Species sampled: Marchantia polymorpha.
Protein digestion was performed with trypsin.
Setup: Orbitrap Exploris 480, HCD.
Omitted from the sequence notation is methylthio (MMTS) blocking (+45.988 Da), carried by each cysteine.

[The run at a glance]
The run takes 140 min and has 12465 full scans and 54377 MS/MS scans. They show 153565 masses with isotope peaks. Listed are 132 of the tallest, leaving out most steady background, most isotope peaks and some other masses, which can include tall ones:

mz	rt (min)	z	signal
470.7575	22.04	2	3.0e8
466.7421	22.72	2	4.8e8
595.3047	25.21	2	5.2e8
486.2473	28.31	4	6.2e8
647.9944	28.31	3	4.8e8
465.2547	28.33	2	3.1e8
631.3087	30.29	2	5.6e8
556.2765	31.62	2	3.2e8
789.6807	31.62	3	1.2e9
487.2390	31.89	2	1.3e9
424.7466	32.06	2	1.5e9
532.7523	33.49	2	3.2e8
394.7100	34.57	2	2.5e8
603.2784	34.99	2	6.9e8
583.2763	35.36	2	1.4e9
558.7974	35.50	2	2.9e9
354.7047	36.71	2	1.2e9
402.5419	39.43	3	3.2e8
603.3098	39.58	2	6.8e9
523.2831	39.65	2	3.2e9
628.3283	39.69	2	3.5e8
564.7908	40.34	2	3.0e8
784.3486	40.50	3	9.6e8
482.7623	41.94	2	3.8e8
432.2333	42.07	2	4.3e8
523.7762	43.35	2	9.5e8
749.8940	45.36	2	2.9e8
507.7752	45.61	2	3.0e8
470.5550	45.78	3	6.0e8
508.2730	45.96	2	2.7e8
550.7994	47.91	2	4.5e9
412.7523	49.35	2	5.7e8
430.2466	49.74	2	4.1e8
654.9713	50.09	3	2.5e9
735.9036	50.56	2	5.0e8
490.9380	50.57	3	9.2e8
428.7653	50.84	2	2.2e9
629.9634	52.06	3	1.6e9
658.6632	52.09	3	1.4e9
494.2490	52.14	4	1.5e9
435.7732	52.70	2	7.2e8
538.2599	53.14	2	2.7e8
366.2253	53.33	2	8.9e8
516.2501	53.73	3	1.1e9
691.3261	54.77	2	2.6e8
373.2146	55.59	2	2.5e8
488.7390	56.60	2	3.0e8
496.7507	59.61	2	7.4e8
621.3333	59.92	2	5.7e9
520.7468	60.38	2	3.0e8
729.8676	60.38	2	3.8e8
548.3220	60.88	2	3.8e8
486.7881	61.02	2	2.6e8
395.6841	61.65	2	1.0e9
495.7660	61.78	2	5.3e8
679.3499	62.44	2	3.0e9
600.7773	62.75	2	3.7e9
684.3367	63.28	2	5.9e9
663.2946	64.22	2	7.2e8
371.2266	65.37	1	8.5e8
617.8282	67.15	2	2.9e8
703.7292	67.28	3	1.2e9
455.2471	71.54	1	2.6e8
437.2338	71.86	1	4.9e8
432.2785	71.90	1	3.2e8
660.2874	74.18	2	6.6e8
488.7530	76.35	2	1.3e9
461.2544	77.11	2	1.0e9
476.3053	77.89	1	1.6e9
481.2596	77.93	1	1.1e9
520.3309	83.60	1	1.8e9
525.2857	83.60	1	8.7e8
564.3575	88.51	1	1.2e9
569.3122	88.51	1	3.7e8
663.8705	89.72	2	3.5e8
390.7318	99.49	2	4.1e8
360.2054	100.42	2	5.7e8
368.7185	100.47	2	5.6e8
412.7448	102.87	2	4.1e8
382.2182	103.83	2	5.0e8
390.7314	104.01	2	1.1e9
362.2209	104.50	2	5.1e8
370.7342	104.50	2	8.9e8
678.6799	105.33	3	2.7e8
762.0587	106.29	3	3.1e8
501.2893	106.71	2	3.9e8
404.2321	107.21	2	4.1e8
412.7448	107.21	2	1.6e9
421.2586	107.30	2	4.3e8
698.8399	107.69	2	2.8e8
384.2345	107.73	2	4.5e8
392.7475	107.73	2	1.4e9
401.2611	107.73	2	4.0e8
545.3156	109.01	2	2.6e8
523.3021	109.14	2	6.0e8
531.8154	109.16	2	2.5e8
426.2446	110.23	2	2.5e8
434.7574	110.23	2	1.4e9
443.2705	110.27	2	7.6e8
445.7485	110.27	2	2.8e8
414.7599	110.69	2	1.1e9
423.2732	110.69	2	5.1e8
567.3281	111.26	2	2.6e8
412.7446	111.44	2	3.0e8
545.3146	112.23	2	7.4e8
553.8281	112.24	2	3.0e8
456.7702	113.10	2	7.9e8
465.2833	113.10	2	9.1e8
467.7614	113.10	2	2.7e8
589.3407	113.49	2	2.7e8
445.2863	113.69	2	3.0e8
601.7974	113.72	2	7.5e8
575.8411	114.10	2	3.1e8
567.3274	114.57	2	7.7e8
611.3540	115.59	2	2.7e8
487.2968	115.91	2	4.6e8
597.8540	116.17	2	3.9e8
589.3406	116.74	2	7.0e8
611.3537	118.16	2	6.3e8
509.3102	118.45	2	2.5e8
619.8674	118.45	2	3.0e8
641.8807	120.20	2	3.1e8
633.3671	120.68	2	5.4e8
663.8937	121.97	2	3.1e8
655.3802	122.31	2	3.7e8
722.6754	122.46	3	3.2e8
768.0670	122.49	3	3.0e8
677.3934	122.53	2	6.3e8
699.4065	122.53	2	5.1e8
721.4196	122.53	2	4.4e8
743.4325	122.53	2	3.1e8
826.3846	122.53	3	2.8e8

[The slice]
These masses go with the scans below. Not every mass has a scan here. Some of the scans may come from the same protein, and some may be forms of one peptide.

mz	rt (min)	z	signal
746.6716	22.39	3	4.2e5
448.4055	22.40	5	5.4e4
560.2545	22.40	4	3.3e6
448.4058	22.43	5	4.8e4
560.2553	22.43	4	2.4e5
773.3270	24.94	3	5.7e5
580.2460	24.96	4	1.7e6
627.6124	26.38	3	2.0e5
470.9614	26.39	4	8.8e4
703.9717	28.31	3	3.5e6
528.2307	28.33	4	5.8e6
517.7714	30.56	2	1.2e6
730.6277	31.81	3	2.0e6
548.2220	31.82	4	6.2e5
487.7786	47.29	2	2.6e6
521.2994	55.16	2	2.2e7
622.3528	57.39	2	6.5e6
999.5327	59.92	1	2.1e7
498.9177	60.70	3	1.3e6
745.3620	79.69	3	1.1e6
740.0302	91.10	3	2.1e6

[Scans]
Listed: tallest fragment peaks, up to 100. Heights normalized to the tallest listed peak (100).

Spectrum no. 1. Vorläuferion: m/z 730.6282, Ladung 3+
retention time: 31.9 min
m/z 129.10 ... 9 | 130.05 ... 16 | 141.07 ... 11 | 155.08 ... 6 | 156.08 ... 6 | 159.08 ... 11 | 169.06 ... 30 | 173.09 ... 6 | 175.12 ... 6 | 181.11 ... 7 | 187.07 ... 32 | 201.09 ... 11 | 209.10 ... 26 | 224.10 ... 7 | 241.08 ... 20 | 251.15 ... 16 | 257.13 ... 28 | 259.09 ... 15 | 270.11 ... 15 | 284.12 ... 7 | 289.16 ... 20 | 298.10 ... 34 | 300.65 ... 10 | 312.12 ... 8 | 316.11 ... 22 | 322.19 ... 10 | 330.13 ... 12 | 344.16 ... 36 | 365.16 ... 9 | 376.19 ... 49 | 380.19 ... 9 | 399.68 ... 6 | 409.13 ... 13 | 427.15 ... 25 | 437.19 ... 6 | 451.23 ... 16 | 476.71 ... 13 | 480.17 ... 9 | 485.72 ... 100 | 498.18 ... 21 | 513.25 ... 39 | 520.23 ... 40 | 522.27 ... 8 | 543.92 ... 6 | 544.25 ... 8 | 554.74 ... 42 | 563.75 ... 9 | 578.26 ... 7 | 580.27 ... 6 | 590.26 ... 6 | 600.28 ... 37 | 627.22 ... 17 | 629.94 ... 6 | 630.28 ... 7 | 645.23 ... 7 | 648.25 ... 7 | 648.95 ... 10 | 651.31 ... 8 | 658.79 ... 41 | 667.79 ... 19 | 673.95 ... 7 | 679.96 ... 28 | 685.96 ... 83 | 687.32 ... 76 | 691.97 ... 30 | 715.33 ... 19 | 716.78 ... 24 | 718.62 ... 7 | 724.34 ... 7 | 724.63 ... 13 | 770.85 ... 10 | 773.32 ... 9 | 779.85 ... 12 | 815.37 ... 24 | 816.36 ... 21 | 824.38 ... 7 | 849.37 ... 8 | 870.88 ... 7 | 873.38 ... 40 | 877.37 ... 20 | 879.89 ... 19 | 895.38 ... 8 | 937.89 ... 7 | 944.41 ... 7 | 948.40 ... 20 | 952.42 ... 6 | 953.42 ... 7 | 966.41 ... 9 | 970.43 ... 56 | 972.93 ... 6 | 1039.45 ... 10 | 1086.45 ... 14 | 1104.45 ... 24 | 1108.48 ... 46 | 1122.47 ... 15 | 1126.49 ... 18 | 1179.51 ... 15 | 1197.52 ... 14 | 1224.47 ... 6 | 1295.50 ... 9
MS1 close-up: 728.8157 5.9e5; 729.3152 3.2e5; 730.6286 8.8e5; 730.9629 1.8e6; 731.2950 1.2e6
Marked peaks: y1+ (175.12), y3+ (289.16), y4+ (376.19), y5+ (513.25), y5++ (257.13), y6+ (600.28), y6++ (300.65), y7+ (687.32), y7++ (344.16), y8+ (816.36), y9+ (873.38), y9++ (437.19), y10+ (970.43), y10++ (485.72), y12+ (1224.47), y13+ (1295.50), y13++ (648.25), y14++ (716.78), y15++ (773.32), y18++ (937.89), b2+ (187.07), b3+ (316.11), b6+ (645.23), b8+ (895.38), b9+ (966.41), y8-H2O++ (399.68), y10-H2O+ (952.42), y10-H2O++ (476.71), y11-H3PO4+ (1039.45), y11-H3PO4++ (520.23), y12-H3PO4+ (1126.49), y12-H3PO4++ (563.75), y13-H3PO4+ (1197.52), y14-H3PO4++ (667.79), y15-H3PO4++ (724.34), y17-H3PO4++ (824.38), b2-H2O+ (169.06), b3-H2O+ (298.10), b4-H2O+ (427.15), b5-H2O+ (498.18), b6-H2O+ (627.22), b8-H2O+ (877.37), b9-H2O+ (948.40), b11-H3PO4+ (1122.47), a2+ (159.08), parent-H2O+++ (724.63), int PG (155.08), int EA-CO (173.09), int HA-CO (181.11), int EA (201.09), int HA (209.10), int EE-H2O (241.08), int LH (251.15), int EE (259.09), int PGE (284.12), int EEA-H2O (312.12), int LHA (322.19), int EEA (330.13), int ELH (380.19), int AELH (451.23)
Best hit: EGEEAELHASS[Phospho]PGESSHSGGR (98%)
Source protein: Uncharacterized protein (MARPO_0081s0068, A0A2R6WKH0)

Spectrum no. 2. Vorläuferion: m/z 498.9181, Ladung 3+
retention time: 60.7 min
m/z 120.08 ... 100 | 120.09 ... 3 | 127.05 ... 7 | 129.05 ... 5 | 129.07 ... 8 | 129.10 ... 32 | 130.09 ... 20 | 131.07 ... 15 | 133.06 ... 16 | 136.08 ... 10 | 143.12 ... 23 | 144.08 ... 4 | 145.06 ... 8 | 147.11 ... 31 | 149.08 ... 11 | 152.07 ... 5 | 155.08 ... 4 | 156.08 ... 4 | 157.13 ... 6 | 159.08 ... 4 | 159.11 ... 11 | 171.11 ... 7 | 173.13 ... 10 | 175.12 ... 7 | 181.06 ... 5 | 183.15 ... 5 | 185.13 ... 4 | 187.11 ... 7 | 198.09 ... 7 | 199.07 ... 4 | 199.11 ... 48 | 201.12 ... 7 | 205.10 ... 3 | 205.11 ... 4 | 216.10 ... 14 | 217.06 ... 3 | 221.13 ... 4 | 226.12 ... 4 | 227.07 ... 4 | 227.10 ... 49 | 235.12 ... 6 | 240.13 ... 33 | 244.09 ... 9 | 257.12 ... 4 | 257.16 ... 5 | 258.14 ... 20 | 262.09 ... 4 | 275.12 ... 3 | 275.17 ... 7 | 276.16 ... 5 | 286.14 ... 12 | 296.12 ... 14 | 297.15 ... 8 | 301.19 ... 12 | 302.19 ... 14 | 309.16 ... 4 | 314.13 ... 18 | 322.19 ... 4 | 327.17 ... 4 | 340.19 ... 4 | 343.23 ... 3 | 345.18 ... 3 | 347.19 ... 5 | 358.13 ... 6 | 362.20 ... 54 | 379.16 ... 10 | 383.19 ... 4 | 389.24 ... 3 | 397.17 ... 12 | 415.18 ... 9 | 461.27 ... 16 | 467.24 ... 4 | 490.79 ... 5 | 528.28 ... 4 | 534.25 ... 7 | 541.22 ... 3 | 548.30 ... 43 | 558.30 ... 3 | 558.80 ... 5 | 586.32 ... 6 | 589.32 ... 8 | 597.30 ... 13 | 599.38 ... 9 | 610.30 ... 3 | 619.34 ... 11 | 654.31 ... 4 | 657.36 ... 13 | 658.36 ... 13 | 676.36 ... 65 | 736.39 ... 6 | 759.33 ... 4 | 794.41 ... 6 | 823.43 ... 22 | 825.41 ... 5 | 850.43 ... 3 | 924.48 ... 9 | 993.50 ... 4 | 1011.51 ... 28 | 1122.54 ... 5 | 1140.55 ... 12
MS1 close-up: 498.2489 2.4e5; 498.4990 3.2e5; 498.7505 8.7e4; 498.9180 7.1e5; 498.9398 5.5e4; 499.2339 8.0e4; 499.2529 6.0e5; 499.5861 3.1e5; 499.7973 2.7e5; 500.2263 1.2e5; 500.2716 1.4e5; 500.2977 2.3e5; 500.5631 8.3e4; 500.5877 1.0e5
Marked peaks: y1+ (147.11), y2+ (275.17), y3+ (362.20), y4+ (461.27), y5+ (548.30), y6+ (619.34), y7+ (676.36), y8+ (823.43), y9+ (924.48), y10+ (1011.51), y11+ (1140.55), b2+ (145.06), b3+ (258.14), y1-H2O+ (129.10), y1-NH3+ (130.09), y2-H2O+ (257.16), y3-NH3+ (345.18), y7-H2O+ (658.36), y10-H2O+ (993.50), y11-H2O+ (1122.54), y12-H2O++ (610.30), b2-H2O+ (127.05), b3-H2O+ (240.13), b7-H2O+ (654.31), int GA (129.07), int AS (159.08), int SV-CO (159.11), int SI-CO (173.13), int SV (187.11), int SQ-H2O (198.09), int PE-CO (199.11), int SI (201.12), int FG (205.10), int SQ (216.10), int PE (227.10), int PES-H2O (296.12), int PES (314.13), int IPE (340.19), int PEST (415.18), F immonium (120.08)
Best hit: GSIPESTFGASVSQK (99%)
Source protein: Uncharacterized protein (MARPO_0081s0068, A0A2R6WKH0)

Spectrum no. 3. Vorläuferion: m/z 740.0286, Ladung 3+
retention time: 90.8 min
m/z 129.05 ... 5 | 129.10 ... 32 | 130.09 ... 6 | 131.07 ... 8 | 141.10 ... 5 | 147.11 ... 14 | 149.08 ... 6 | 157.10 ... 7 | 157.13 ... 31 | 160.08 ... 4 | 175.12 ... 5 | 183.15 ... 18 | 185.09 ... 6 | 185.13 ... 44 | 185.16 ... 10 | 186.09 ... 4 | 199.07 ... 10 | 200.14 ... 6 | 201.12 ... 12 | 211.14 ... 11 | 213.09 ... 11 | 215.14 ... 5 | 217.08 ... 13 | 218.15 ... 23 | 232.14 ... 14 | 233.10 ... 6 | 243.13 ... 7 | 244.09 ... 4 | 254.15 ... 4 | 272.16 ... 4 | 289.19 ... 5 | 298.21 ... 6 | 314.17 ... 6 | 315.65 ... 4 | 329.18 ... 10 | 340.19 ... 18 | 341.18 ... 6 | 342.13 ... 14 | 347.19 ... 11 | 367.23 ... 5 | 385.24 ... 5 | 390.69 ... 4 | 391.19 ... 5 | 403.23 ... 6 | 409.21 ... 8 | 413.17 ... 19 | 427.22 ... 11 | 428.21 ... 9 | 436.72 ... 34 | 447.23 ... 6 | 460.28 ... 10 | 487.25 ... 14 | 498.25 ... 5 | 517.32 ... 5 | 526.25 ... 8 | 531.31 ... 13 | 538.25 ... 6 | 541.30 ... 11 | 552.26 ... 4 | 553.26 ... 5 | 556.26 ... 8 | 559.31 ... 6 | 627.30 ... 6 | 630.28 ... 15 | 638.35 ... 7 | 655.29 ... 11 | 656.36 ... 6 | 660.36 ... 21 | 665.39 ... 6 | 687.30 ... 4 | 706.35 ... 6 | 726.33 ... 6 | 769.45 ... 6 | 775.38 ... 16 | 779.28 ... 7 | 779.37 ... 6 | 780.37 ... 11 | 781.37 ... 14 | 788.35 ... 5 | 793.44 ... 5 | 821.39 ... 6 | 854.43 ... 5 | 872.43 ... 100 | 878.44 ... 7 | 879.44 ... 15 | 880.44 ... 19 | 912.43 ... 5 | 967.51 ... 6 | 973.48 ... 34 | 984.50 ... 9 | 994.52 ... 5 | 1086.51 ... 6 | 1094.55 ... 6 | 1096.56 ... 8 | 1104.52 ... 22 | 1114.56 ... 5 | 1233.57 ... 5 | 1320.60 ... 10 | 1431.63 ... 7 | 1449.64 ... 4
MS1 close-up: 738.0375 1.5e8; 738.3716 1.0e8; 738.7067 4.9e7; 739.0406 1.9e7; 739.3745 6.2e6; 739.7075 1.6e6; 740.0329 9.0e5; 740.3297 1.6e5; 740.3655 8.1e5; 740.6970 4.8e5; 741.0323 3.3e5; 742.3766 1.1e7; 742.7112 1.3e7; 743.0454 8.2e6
Marked peaks: y1+ (147.11), y2+ (218.15), y3+ (347.19), y4+ (460.28), y5+ (531.31), y6+ (660.36), y7+ (775.38), y8+ (872.43), y8++ (436.72), y9+ (973.48), y9++ (487.25), y10+ (1104.52), y11+ (1233.57), y12+ (1320.60), y13+ (1449.64), b2+ (185.13), b3+ (298.21), b4+ (385.24), b6+ (559.31), b7+ (656.36), b8+ (769.45), b11+ (1114.56), y1-H2O+ (129.10), y1-NH3+ (130.09), y2-H2O+ (200.14), y2-NH3+ (201.12), y3-H2O+ (329.18), y8-H2O+ (854.43), y10-H2O+ (1086.51), y13-H2O+ (1431.63), y15-H2O++ (821.39), b4-H2O+ (367.23), b6-H2O+ (541.30), b7-H2O+ (638.35), b10-H2O+ (967.51), b11-H2O+ (1096.56), a2+ (157.13), int SP-CO (157.10), int PI-CO (183.15), int SP (185.09), int ES-H2O (199.07), int PI (211.14), int PD (213.09), int IE-CO (215.14), int ES (217.08), int MT (233.10), int IE (243.13), int AIS-H2O (254.15), int AIS (272.16), int EAL (314.17), int PIE (340.19), int PDE (342.13), int PDEA (413.17), int SPIE (427.22), int PDEAL (526.25), int PIESE (556.26), int PDEALE (655.29), int PIESEM (687.30)
Best hit: IAISSSPIESEMTPDEALEAK (99%)
Source protein: Uncharacterized protein (MARPO_0081s0068, A0A2R6WKH0)

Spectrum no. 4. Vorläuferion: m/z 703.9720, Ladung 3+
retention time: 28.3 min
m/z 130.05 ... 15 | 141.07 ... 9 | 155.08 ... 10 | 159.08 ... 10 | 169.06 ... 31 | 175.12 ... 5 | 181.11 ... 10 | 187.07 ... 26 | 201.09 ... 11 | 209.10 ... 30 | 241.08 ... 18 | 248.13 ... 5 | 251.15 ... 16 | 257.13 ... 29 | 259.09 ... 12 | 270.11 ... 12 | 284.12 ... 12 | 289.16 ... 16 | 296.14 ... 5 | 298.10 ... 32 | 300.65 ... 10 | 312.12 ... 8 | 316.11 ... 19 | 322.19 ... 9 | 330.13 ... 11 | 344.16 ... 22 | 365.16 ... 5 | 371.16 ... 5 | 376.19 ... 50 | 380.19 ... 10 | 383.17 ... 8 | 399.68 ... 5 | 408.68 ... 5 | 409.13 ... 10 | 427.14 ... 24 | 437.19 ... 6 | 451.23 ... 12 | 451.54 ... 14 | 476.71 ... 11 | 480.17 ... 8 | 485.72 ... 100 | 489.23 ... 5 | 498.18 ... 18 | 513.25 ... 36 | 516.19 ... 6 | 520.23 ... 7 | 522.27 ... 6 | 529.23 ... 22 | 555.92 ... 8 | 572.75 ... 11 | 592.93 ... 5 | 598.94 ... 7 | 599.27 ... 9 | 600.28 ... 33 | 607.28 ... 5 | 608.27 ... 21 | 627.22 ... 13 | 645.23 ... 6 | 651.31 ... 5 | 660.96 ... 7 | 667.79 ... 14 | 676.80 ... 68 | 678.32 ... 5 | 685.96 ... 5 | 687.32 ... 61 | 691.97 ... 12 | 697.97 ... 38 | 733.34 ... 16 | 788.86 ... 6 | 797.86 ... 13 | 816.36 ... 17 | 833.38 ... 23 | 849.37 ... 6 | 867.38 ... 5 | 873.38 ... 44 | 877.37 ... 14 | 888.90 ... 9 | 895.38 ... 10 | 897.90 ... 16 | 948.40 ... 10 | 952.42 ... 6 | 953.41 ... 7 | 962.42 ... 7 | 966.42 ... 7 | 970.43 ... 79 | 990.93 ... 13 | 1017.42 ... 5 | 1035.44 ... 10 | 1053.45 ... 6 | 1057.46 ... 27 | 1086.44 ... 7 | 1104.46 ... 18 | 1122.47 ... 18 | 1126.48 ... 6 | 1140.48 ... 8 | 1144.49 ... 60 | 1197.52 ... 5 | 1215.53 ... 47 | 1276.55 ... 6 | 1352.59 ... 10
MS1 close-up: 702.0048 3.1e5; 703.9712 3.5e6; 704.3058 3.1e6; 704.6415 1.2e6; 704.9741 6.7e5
Relative to scan 1, this peptide measures about 79.97 Da lighter. Recurring here: that scan's y6++, y7+, y7++, y8+, y9+, y9++, y10+ and y10++. Moved by the same mass, divided by the ion's charge: scan 1's y12+ to 1144.49, y13+ to 1215.53, y13++ to 608.27, y14++ to 676.80, y15++ to 733.34.
Marked peaks: y1+ (175.12), y3+ (289.16), y4+ (376.19), y5+ (513.25), y5++ (257.13), y6+ (600.28), y6++ (300.65), y7+ (687.32), y7++ (344.16), y8+ (816.36), y8++ (408.68), y9+ (873.38), y9++ (437.19), y10+ (970.43), y10++ (485.72), y11+ (1057.46), y11++ (529.23), y12+ (1144.49), y12++ (572.75), y13+ (1215.53), y13++ (608.27), y14+ (1352.59), y14++ (676.80), y15++ (733.34), y16++ (797.86), y17++ (833.38), y18++ (897.90), y18+++ (598.94), y19++ (962.42), y20++ (990.93), y20+++ (660.96), b2+ (187.07), b3+ (316.11), b5+ (516.19), b6+ (645.23), b8+ (895.38), b9+ (966.42), b10+ (1053.45), b11+ (1140.48), y5-H2O++ (248.13), y8-H2O++ (399.68), y10-H2O+ (952.42), y10-NH3+ (953.41), y10-H2O++ (476.71), y11-H2O++ (520.23), y12-H2O+ (1126.48), y13-H2O+ (1197.52), y13-H2O++ (599.27), y14-H2O++ (667.79), y16-H2O++ (788.86), y18-H2O++ (888.90), b2-H2O+ (169.06), b3-H2O+ (298.10), b4-H2O+ (427.14), b5-H2O+ (498.18), b6-H2O+ (627.22), b8-H2O+ (877.37), b9-H2O+ (948.40), b10-H2O+ (1035.44), b11-H2O+ (1122.47), b13-H2O+ (1276.55), a2+ (159.08), a8+ (867.38), parent-H2O+++ (697.97), int PG (155.08), int HA-CO (181.11), int EA (201.09), int HA (209.10), int EE-H2O (241.08), int LH (251.15), int EE (259.09), int PGE (284.12), int HAS (296.14), int EEA-H2O (312.12), int LHA (322.19), int EEA (330.13), int SPGE (371.16), int ELH (380.19), int HASS (383.17), int AELH (451.23)
Best hit: EGEEAELHASSPGESSHSGGR (99%)
Source protein: Uncharacterized protein (MARPO_0081s0068, A0A2R6WKH0)

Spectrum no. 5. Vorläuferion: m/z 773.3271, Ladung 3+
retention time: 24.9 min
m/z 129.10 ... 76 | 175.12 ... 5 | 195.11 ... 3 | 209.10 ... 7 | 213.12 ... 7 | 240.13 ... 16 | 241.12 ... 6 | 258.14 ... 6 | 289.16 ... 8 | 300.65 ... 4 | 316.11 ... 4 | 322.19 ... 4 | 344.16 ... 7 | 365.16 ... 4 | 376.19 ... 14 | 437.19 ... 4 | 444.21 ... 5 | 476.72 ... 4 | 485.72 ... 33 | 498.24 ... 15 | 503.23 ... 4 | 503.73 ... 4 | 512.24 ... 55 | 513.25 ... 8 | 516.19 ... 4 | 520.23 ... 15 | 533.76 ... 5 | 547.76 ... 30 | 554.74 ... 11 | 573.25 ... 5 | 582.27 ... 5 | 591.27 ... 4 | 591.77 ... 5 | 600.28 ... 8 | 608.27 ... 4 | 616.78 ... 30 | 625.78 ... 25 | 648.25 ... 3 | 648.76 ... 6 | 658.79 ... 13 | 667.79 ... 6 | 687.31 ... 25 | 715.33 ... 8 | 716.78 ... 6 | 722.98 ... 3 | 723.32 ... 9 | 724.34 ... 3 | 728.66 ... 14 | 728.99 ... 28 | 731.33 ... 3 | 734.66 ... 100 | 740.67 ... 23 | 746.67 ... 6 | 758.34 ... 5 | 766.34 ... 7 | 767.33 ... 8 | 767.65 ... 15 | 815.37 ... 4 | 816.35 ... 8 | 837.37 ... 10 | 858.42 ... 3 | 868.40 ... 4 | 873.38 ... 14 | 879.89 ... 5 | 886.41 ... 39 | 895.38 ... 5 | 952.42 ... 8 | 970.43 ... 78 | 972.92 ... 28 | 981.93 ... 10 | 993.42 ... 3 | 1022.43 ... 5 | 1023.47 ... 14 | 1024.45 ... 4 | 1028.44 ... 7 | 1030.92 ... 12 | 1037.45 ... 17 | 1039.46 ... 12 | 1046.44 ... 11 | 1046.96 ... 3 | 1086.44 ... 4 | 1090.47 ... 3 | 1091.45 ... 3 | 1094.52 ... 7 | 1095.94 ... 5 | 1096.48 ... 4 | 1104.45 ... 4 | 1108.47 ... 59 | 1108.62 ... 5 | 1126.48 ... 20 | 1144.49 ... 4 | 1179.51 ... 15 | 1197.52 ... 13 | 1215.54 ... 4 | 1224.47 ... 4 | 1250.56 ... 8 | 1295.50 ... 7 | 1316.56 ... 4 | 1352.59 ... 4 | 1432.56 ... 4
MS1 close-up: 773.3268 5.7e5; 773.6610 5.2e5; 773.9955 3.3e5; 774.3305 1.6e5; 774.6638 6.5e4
Against scan 1, this peptide measures about 128.10 Da heavier. The peaks in common include scan 1's y9+, y9++, y10+, y10++, y12+, y13+, y13++ and y14++. Shifted by that mass: that scan's b3+ to 444.21 (b4+ here), b8+ to 1023.47 (b9+ here), b9+ to 1094.52 (b10+ here).
Marked peaks: y1+ (175.12), y3+ (289.16), y4+ (376.19), y5+ (513.25), y6+ (600.28), y6++ (300.65), y7+ (687.31), y7++ (344.16), y8+ (816.35), y9+ (873.38), y9++ (437.19), y10+ (970.43), y10++ (485.72), y12+ (1224.47), y13+ (1295.50), y13++ (648.25), y14+ (1432.56), y14++ (716.78), y20++ (1030.92), b2+ (258.14), b4+ (444.21), b5+ (573.25), b8+ (886.41), b9+ (1023.47), b9++ (512.24), b10+ (1094.52), b10++ (547.76), b11++ (591.27), y6-H2O+ (582.27), y10-H2O+ (952.42), y10-H2O++ (476.72), y11-H3PO4+ (1039.46), y11-H3PO4++ (520.23), y12-H3PO4+ (1126.48), y13-H3PO4+ (1197.52), y14-H3PO4++ (667.79), y15-H3PO4++ (724.34), y20-H3PO4++ (981.93), y21-H3PO4++ (1046.44), y21-H2O++ (1086.44), b2-H2O+ (240.13), b2-NH3+ (241.12), b8-H2O+ (868.40), b9-H2O++ (503.23), b9-NH3++ (503.73), b12-H3PO4+ (1250.56), b12-H3PO4++ (625.78), a8+ (858.42), parent-H3PO4+++ (740.67), parent-H2O+++ (767.33), parent-NH3+++ (767.65), int HA (209.10), int EGE (316.11), int LHA (322.19), b11++ isotope (591.77)
Best hit: KEGEEAELHASS[Phospho]PGESSHSGGR (99%)
Source protein: Uncharacterized protein (MARPO_0081s0068, A0A2R6WKH0)

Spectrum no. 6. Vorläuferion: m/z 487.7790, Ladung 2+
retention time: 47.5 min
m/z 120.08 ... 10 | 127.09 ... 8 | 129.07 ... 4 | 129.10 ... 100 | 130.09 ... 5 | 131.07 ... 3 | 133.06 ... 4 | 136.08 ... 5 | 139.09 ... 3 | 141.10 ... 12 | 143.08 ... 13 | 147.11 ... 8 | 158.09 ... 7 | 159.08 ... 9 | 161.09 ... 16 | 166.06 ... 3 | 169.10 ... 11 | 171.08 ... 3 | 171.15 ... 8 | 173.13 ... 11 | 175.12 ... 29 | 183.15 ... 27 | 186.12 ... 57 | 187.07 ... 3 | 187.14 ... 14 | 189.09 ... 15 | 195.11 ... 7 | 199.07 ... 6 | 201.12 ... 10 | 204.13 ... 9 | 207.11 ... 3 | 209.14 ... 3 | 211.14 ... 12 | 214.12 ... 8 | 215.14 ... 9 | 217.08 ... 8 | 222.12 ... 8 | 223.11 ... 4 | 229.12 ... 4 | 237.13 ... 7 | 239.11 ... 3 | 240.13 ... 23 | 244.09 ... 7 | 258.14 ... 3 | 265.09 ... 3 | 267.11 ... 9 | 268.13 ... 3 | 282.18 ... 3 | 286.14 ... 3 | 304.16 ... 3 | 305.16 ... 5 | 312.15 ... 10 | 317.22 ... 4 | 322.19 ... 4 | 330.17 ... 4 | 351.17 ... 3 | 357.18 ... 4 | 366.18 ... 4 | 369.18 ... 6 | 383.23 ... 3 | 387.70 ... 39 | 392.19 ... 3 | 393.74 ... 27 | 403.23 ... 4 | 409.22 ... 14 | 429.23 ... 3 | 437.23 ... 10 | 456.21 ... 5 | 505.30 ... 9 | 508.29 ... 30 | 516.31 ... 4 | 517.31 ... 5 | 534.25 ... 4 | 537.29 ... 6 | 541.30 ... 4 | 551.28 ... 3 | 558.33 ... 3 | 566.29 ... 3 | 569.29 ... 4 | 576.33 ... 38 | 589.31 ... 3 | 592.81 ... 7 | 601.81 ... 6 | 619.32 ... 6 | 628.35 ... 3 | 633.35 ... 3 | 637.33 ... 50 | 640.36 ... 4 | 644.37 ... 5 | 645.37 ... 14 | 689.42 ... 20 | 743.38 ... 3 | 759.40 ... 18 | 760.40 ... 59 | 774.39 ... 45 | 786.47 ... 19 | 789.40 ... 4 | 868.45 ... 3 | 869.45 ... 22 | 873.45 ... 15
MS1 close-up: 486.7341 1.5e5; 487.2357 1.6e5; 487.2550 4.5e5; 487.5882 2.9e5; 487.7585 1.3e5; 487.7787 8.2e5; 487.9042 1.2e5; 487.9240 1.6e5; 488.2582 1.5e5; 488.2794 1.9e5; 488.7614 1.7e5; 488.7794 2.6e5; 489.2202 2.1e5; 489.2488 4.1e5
Marked peaks: y1+ (147.11), y2+ (204.13), y3+ (317.22), y5+ (505.30), y6+ (576.33), y7+ (689.42), y8+ (786.47), y8++ (393.74), b2+ (189.09), b3+ (286.14), y1-H2O+ (129.10), y1-NH3+ (130.09), y2-H2O+ (186.12), y6-H2O+ (558.33), b2-H2O+ (171.08), b3-H2O+ (268.13), a2+ (161.09), a3+ (258.14)
Best hit: STPLATSLGK (99%)
Source protein: Uncharacterized protein (MARPO_0081s0068, A0A2R6WKH0)

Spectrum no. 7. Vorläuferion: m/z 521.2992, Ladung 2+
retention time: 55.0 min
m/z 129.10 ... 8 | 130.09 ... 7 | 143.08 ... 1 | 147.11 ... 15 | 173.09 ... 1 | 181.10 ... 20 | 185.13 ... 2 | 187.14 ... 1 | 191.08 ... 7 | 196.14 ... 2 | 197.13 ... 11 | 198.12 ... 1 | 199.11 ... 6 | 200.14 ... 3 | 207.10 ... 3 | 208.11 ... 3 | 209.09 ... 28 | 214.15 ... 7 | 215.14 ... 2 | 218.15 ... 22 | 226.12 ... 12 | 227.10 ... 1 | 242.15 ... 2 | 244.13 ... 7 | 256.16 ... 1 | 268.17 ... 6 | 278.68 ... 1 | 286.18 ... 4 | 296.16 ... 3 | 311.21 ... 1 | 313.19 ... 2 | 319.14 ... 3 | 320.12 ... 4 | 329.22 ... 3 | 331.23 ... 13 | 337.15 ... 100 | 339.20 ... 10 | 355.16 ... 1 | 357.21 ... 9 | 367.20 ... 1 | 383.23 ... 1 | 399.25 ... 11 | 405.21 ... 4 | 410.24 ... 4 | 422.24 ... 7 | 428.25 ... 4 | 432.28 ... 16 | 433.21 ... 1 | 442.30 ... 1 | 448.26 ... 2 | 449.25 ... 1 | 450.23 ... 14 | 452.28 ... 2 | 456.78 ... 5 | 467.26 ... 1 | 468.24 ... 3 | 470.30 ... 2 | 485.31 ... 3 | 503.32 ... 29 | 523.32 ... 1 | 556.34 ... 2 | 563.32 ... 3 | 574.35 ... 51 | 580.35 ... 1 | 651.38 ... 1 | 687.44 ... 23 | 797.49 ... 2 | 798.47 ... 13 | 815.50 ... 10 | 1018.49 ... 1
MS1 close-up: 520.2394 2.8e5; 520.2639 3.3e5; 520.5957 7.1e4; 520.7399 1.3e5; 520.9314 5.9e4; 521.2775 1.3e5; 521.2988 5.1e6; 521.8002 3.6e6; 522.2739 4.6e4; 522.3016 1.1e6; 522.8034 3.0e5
Marked peaks: y1+ (147.11), y2+ (218.15), y3+ (331.23), y4+ (432.28), y5+ (503.32), y6+ (574.35), y7+ (687.44), y8+ (815.50), y9++ (456.78), b2+ (227.10), b3+ (355.16), b4+ (468.24), y1-H2O+ (129.10), y1-NH3+ (130.09), y2-H2O+ (200.14), y5-H2O+ (485.31), y6-H2O+ (556.34), y6-H2O++ (278.68), y8-H2O+ (797.49), y8-NH3+ (798.47), y8-H2O++ (399.25), y9-NH3++ (448.26), b2-H2O+ (209.09), b3-H2O+ (337.15), b4-H2O+ (450.23), a2+ (199.11), int AA (143.08), int AT (173.09), int LA (185.13), int TL-CO (187.14), int TL-H2O (197.13), int PQ-CO (198.12), int QL-CO (214.15), int TL (215.14), int PQ (226.12), int QL (242.15), int AAT (244.13), int LAA (256.16), int ATL-H2O (268.17), int ATL (286.18), int QLA (313.19), int PQL (339.20), int LAAT (357.21), int PQLA (410.24)
Best hit: EPQLAATLAK (99%)
Source protein: Uncharacterized protein (MARPO_0081s0068, A0A2R6WKH0)

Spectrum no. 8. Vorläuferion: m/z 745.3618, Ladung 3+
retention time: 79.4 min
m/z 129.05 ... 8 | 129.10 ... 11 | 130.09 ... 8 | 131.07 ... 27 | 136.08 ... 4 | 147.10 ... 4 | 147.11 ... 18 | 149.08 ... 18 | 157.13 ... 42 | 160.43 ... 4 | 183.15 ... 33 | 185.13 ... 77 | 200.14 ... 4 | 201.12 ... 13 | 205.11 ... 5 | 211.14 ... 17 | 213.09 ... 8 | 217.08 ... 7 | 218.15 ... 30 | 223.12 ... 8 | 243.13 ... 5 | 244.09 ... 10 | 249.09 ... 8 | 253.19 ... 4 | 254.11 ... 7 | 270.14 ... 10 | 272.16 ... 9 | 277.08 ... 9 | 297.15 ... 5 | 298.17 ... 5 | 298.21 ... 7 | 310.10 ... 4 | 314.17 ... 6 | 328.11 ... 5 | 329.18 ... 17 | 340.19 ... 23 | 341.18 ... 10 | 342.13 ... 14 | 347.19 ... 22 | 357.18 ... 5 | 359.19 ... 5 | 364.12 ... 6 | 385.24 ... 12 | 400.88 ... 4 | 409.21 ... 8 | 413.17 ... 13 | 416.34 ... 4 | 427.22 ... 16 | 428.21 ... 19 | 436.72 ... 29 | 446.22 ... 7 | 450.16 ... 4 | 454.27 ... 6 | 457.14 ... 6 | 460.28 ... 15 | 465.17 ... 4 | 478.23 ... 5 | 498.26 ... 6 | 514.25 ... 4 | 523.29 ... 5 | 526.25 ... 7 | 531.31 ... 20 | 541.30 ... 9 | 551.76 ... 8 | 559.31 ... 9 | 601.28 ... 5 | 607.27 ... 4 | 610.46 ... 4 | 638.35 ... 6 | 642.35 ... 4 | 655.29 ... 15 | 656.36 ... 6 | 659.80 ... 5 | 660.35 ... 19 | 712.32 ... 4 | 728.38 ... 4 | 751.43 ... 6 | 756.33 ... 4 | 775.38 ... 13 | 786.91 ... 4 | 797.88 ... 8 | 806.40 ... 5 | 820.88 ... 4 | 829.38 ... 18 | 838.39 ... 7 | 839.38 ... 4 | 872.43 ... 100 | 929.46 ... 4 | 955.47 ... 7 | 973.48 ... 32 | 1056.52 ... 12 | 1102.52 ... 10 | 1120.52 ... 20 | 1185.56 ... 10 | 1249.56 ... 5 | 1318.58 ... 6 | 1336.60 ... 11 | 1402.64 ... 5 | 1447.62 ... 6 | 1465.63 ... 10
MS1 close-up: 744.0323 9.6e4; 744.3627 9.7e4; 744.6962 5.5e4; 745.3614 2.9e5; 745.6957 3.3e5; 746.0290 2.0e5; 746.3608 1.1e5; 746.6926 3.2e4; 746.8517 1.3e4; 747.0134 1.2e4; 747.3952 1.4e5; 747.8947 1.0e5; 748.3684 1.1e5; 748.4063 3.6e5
Relative to scan 3, this peptide measures about 16.00 Da heavier. Shared peaks include that scan's y3+, y4+, y5+, y6+, y7+, y8+, y8++ and y9+. Shifted by that mass: that scan's y10+ to 1120.52, y11+ to 1249.56, y12+ to 1336.60, y13+ to 1465.63.
Marked peaks: y1+ (147.11), y2+ (218.15), y3+ (347.19), y4+ (460.28), y5+ (531.31), y6+ (660.35), y7+ (775.38), y8+ (872.43), y8++ (436.72), y9+ (973.48), y10+ (1120.52), y11+ (1249.56), y12+ (1336.60), y13+ (1465.63), y15++ (838.39), b2+ (185.13), b3+ (298.21), b4+ (385.24), b6+ (559.31), b7+ (656.36), y1-H2O+ (129.10), y1-NH3+ (130.09), y2-H2O+ (200.14), y2-NH3+ (201.12), y3-H2O+ (329.18), y6-H2O+ (642.35), y9-H2O+ (955.47), y10-CH4SO+ (1056.52), y10-H2O++ (551.76), y11-CH4SO+ (1185.56), y12-H2O+ (1318.58), y12-H2O++ (659.80), y13-H2O+ (1447.62), y15-H2O++ (829.38), b5-H2O+ (454.27), b6-H2O+ (541.30), b7-H2O+ (638.35), b8-H2O+ (751.43), a2+ (157.13), int PI-CO (183.15), int PI (211.14), int PD (213.09), int ES (217.08), int IE (243.13), int M[Oxidation]T (249.09), int AIS (272.16), int EM[Oxidation] (277.08), int SPI (298.17), int EAL (314.17), int PIE (340.19), int PDE (342.13), int AISS (359.19), int SEM[Oxidation] (364.12), int PDEA (413.17), int SPIE (427.22), int SEM[Oxidation]T (465.17), int PDEAL (526.25), int PDEALE (655.29)
Best hit: IAISSSPIESEM[Oxidation]TPDEALEAK (99%)
Source protein: Uncharacterized protein (MARPO_0081s0068, A0A2R6WKH0)

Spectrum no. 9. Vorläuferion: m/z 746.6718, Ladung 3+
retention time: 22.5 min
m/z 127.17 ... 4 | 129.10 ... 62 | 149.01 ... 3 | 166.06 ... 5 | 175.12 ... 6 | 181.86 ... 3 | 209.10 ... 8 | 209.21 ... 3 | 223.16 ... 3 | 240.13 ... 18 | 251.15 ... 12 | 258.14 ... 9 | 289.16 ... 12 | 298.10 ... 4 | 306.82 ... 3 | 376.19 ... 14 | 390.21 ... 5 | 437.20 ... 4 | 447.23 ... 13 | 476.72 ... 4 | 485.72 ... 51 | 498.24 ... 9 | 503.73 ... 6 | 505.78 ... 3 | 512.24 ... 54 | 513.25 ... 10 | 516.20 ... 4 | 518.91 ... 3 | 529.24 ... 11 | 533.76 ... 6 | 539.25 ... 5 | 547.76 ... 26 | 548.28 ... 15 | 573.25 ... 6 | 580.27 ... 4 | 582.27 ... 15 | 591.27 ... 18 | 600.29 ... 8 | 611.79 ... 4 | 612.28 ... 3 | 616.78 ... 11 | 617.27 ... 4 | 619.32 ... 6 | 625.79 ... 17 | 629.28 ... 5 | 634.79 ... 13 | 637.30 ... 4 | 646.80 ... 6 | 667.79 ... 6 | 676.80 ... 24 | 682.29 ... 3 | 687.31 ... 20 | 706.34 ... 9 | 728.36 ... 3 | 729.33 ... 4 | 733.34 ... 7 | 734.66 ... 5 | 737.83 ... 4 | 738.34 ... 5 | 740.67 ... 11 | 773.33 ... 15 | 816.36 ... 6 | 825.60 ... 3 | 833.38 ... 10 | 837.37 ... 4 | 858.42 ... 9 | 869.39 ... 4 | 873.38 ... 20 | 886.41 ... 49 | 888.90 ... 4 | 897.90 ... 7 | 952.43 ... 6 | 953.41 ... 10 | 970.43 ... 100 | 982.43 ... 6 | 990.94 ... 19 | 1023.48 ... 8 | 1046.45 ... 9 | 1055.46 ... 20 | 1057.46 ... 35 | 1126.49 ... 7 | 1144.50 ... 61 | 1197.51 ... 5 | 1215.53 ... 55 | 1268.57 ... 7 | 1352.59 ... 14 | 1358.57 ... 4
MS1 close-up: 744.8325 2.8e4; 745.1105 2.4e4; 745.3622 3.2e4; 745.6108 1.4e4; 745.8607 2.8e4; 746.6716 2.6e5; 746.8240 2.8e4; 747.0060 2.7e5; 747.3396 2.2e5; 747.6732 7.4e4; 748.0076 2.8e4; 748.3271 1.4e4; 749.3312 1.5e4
Compared with scan 5, this peptide measures about 79.97 Da lighter. Recurring here: scan 5's y5+, y6+, y7+, y8+, y9+, y9++, y10+ and y10++. Moved by the same mass, divided by the ion's charge: that scan's y12+ to 1144.50, y13+ to 1215.53, y14+ to 1352.59, y14++ to 676.80, y20++ to 990.94.
Marked peaks: y1+ (175.12), y3+ (289.16), y4+ (376.19), y5+ (513.25), y6+ (600.29), y7+ (687.31), y8+ (816.36), y9+ (873.38), y9++ (437.20), y10+ (970.43), y10++ (485.72), y11+ (1057.46), y11++ (529.24), y12+ (1144.50), y13+ (1215.53), y14+ (1352.59), y14++ (676.80), y15++ (733.34), y17++ (833.38), y18++ (897.90), y20++ (990.94), y21++ (1055.46), b2+ (258.14), b5+ (573.25), b7+ (773.33), b8+ (886.41), b9+ (1023.48), b9++ (512.24), b10++ (547.76), b11++ (591.27), b12+ (1268.57), b12++ (634.79), y6-H2O+ (582.27), y10-H2O+ (952.43), y10-NH3+ (953.41), y10-H2O++ (476.72), y12-H2O+ (1126.49), y13-H2O+ (1197.51), y14-H2O++ (667.79), y18-H2O++ (888.90), y20-NH3++ (982.43), y21-H2O++ (1046.45), b2-H2O+ (240.13), b8-NH3+ (869.39), b9-NH3++ (503.73), b10-NH3++ (539.25), b12-H2O++ (625.79), a8+ (858.42), parent-H2O+++ (740.67), int HA (209.10), int LH-CO (223.16), int LH (251.15)
Best hit: KEGEEAELHASSPGESSHSGGR (99%)
Source protein: Uncharacterized protein (MARPO_0081s0068, A0A2R6WKH0)

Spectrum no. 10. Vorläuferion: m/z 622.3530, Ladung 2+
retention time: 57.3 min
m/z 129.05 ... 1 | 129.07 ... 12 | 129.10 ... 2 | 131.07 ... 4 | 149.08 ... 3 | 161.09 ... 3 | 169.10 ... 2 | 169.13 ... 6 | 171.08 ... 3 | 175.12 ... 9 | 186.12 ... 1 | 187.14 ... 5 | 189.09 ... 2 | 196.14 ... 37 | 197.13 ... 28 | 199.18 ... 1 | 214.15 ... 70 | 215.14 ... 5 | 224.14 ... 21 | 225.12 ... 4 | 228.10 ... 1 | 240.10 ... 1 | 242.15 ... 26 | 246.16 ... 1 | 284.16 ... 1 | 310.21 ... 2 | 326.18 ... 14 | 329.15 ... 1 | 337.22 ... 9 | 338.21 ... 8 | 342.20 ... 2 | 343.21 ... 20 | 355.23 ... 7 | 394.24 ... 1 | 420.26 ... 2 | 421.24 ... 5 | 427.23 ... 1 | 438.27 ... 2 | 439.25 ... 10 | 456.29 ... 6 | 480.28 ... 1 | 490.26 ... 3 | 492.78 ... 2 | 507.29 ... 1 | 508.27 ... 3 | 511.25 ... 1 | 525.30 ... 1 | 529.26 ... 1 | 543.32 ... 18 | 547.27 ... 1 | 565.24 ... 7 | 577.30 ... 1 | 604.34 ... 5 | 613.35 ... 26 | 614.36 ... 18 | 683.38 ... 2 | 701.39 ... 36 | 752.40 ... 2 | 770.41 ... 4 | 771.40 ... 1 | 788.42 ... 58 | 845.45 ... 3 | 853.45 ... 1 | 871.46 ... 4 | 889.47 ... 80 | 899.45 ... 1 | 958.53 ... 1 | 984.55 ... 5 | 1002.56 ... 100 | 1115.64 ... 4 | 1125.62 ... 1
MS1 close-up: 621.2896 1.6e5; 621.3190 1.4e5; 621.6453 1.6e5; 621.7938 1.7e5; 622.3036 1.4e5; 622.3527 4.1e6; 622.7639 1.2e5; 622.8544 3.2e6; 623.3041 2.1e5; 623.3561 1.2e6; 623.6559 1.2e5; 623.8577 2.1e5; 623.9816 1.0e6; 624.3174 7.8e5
Marked peaks: y1+ (175.12), y2+ (246.16), y3+ (343.21), y4+ (456.29), y6+ (614.36), y9+ (889.47), y10+ (1002.56), y11+ (1115.64), b2+ (242.15), b3+ (355.23), y3-NH3+ (326.18), y7-H2O++ (342.20), y8-NH3+ (771.40), y9-H2O+ (871.46), y10-H2O+ (984.55), y10-H2O++ (492.78), b2-H2O+ (224.14), b2-NH3+ (225.12), b3-H2O+ (337.22), b3-NH3+ (338.21), b4-H2O+ (438.27), b4-NH3+ (439.25), b5-H2O+ (525.30), b7-H2O+ (683.38), a2+ (214.15), parent-H2O++ (613.35), int TS-CO (161.09), int PA (169.10), int TS-H2O (171.08), int LT-CO (187.14), int TS (189.09), int LT-H2O (197.13), int LT (215.14)
Best hit: QILTSSASLPAR (99%)
Source protein: Uncharacterized protein (MARPO_0081s0068, A0A2R6WKH0)

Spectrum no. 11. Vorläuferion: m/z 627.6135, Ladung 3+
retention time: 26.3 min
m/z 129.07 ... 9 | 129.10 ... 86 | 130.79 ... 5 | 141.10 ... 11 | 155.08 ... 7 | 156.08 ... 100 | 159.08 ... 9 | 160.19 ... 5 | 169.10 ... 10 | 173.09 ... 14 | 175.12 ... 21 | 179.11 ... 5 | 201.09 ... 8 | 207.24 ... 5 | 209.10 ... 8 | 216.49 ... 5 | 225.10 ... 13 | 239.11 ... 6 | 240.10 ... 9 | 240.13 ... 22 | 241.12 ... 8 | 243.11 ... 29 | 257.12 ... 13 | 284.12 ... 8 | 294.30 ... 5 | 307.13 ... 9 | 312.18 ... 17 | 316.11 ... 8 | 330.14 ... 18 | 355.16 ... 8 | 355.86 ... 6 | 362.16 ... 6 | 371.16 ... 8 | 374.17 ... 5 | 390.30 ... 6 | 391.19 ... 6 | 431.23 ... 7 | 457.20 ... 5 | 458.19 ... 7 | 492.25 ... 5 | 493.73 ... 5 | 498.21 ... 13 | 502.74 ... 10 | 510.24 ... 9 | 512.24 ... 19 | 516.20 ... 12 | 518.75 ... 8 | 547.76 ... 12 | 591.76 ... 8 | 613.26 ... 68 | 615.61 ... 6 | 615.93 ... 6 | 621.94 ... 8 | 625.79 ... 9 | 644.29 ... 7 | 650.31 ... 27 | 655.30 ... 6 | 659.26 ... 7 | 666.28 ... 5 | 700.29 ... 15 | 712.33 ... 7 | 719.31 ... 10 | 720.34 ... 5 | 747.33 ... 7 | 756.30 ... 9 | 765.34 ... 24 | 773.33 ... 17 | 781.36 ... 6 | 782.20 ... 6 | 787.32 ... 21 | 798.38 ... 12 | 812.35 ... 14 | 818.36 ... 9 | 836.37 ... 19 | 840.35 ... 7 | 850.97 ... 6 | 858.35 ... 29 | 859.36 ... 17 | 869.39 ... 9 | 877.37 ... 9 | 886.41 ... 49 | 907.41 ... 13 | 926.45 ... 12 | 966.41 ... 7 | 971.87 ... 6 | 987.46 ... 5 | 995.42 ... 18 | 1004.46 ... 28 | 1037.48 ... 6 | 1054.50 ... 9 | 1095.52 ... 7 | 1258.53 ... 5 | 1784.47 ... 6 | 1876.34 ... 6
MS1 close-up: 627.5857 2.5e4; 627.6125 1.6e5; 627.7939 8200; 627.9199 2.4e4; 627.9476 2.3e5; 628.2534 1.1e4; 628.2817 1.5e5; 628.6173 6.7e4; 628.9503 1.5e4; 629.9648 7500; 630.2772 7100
Against scan 9, the neutral mass is about 357.17 Da lighter. Shared peaks include that scan's b7+, b8+, b9++ and b10++. Moved by the same mass: scan 9's y5+ to 156.08 (y1+ here), y6+ to 243.11 (y2+ here), y7+ to 330.14 (y3+ here), y9+ to 516.20 (y5+ here), y10+ to 613.26 (y6+ here).
Marked peaks: y1+ (156.08), y2+ (243.11), y3+ (330.14), y5+ (516.20), y6+ (613.26), y6++ (307.13), y7+ (700.29), y8+ (787.32), y10+ (995.42), y10++ (498.21), y14++ (719.31), y16++ (812.35), b6+ (644.29), b7+ (773.33), b8+ (886.41), b9++ (512.24), b10++ (547.76), y2-H2O+ (225.10), y9-H2O+ (840.35), b2-H2O+ (240.13), b2-NH3+ (241.12), b7-NH3+ (756.30), b8-NH3+ (869.39), b12-H2O++ (625.79), parent-NH3+++ (621.94), int PG (155.08), int AS (159.08), int EA-CO (173.09), int EA (201.09), int HA (209.10), int PGE (284.12), int EGE (316.11), int SPGE (371.16), int PGESS (458.19)
Best hit: KEGEEAELHASSPGESSH (99%)
Source protein: Uncharacterized protein (MARPO_0081s0068, A0A2R6WKH0)

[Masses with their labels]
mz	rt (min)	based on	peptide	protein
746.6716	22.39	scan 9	KEGEEAELHASSPGESSHSGGR	Uncharacterized protein (A0A2R6WKH0)
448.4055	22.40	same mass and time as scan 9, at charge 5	KEGEEAELHASSPGESSHSGGR	Uncharacterized protein (A0A2R6WKH0)
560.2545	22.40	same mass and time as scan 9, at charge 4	KEGEEAELHASSPGESSHSGGR	Uncharacterized protein (A0A2R6WKH0)
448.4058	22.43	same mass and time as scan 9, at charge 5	KEGEEAELHASSPGESSHSGGR	Uncharacterized protein (A0A2R6WKH0)
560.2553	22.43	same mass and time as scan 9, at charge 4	KEGEEAELHASSPGESSHSGGR	Uncharacterized protein (A0A2R6WKH0)
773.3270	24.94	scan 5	KEGEEAELHASS[Phospho]PGESSHSGGR	Uncharacterized protein (A0A2R6WKH0)
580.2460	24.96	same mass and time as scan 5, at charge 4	KEGEEAELHASS[Phospho]PGESSHSGGR	Uncharacterized protein (A0A2R6WKH0)
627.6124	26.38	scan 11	KEGEEAELHASSPGESSH	Uncharacterized protein (A0A2R6WKH0)
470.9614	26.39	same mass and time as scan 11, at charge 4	KEGEEAELHASSPGESSH	Uncharacterized protein (A0A2R6WKH0)
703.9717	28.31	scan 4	EGEEAELHASSPGESSHSGGR	Uncharacterized protein (A0A2R6WKH0)
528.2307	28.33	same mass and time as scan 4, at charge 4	EGEEAELHASSPGESSHSGGR	Uncharacterized protein (A0A2R6WKH0)
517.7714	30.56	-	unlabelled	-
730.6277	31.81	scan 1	EGEEAELHASS[Phospho]PGESSHSGGR	Uncharacterized protein (A0A2R6WKH0)
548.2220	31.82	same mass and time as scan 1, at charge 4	EGEEAELHASS[Phospho]PGESSHSGGR	Uncharacterized protein (A0A2R6WKH0)
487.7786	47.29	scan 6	STPLATSLGK	Uncharacterized protein (A0A2R6WKH0)
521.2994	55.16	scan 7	EPQLAATLAK	Uncharacterized protein (A0A2R6WKH0)
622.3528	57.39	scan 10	QILTSSASLPAR	Uncharacterized protein (A0A2R6WKH0)
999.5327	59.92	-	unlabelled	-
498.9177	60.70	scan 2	GSIPESTFGASVSQK	Uncharacterized protein (A0A2R6WKH0)
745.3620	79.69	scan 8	IAISSSPIESEM[Oxidation]TPDEALEAK	Uncharacterized protein (A0A2R6WKH0)
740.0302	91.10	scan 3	IAISSSPIESEMTPDEALEAK	Uncharacterized protein (A0A2R6WKH0)

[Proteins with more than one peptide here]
- Scans 1, 2, 3, 4, 5, 6, 7, 8, 9, 10 and 11: 8 peptides of Uncharacterized protein (MARPO_0081s0068, A0A2R6WKH0). These scans cover residues 37-58, 109-118, 159-170, 176-211 and 235-244 of its 9934 residues.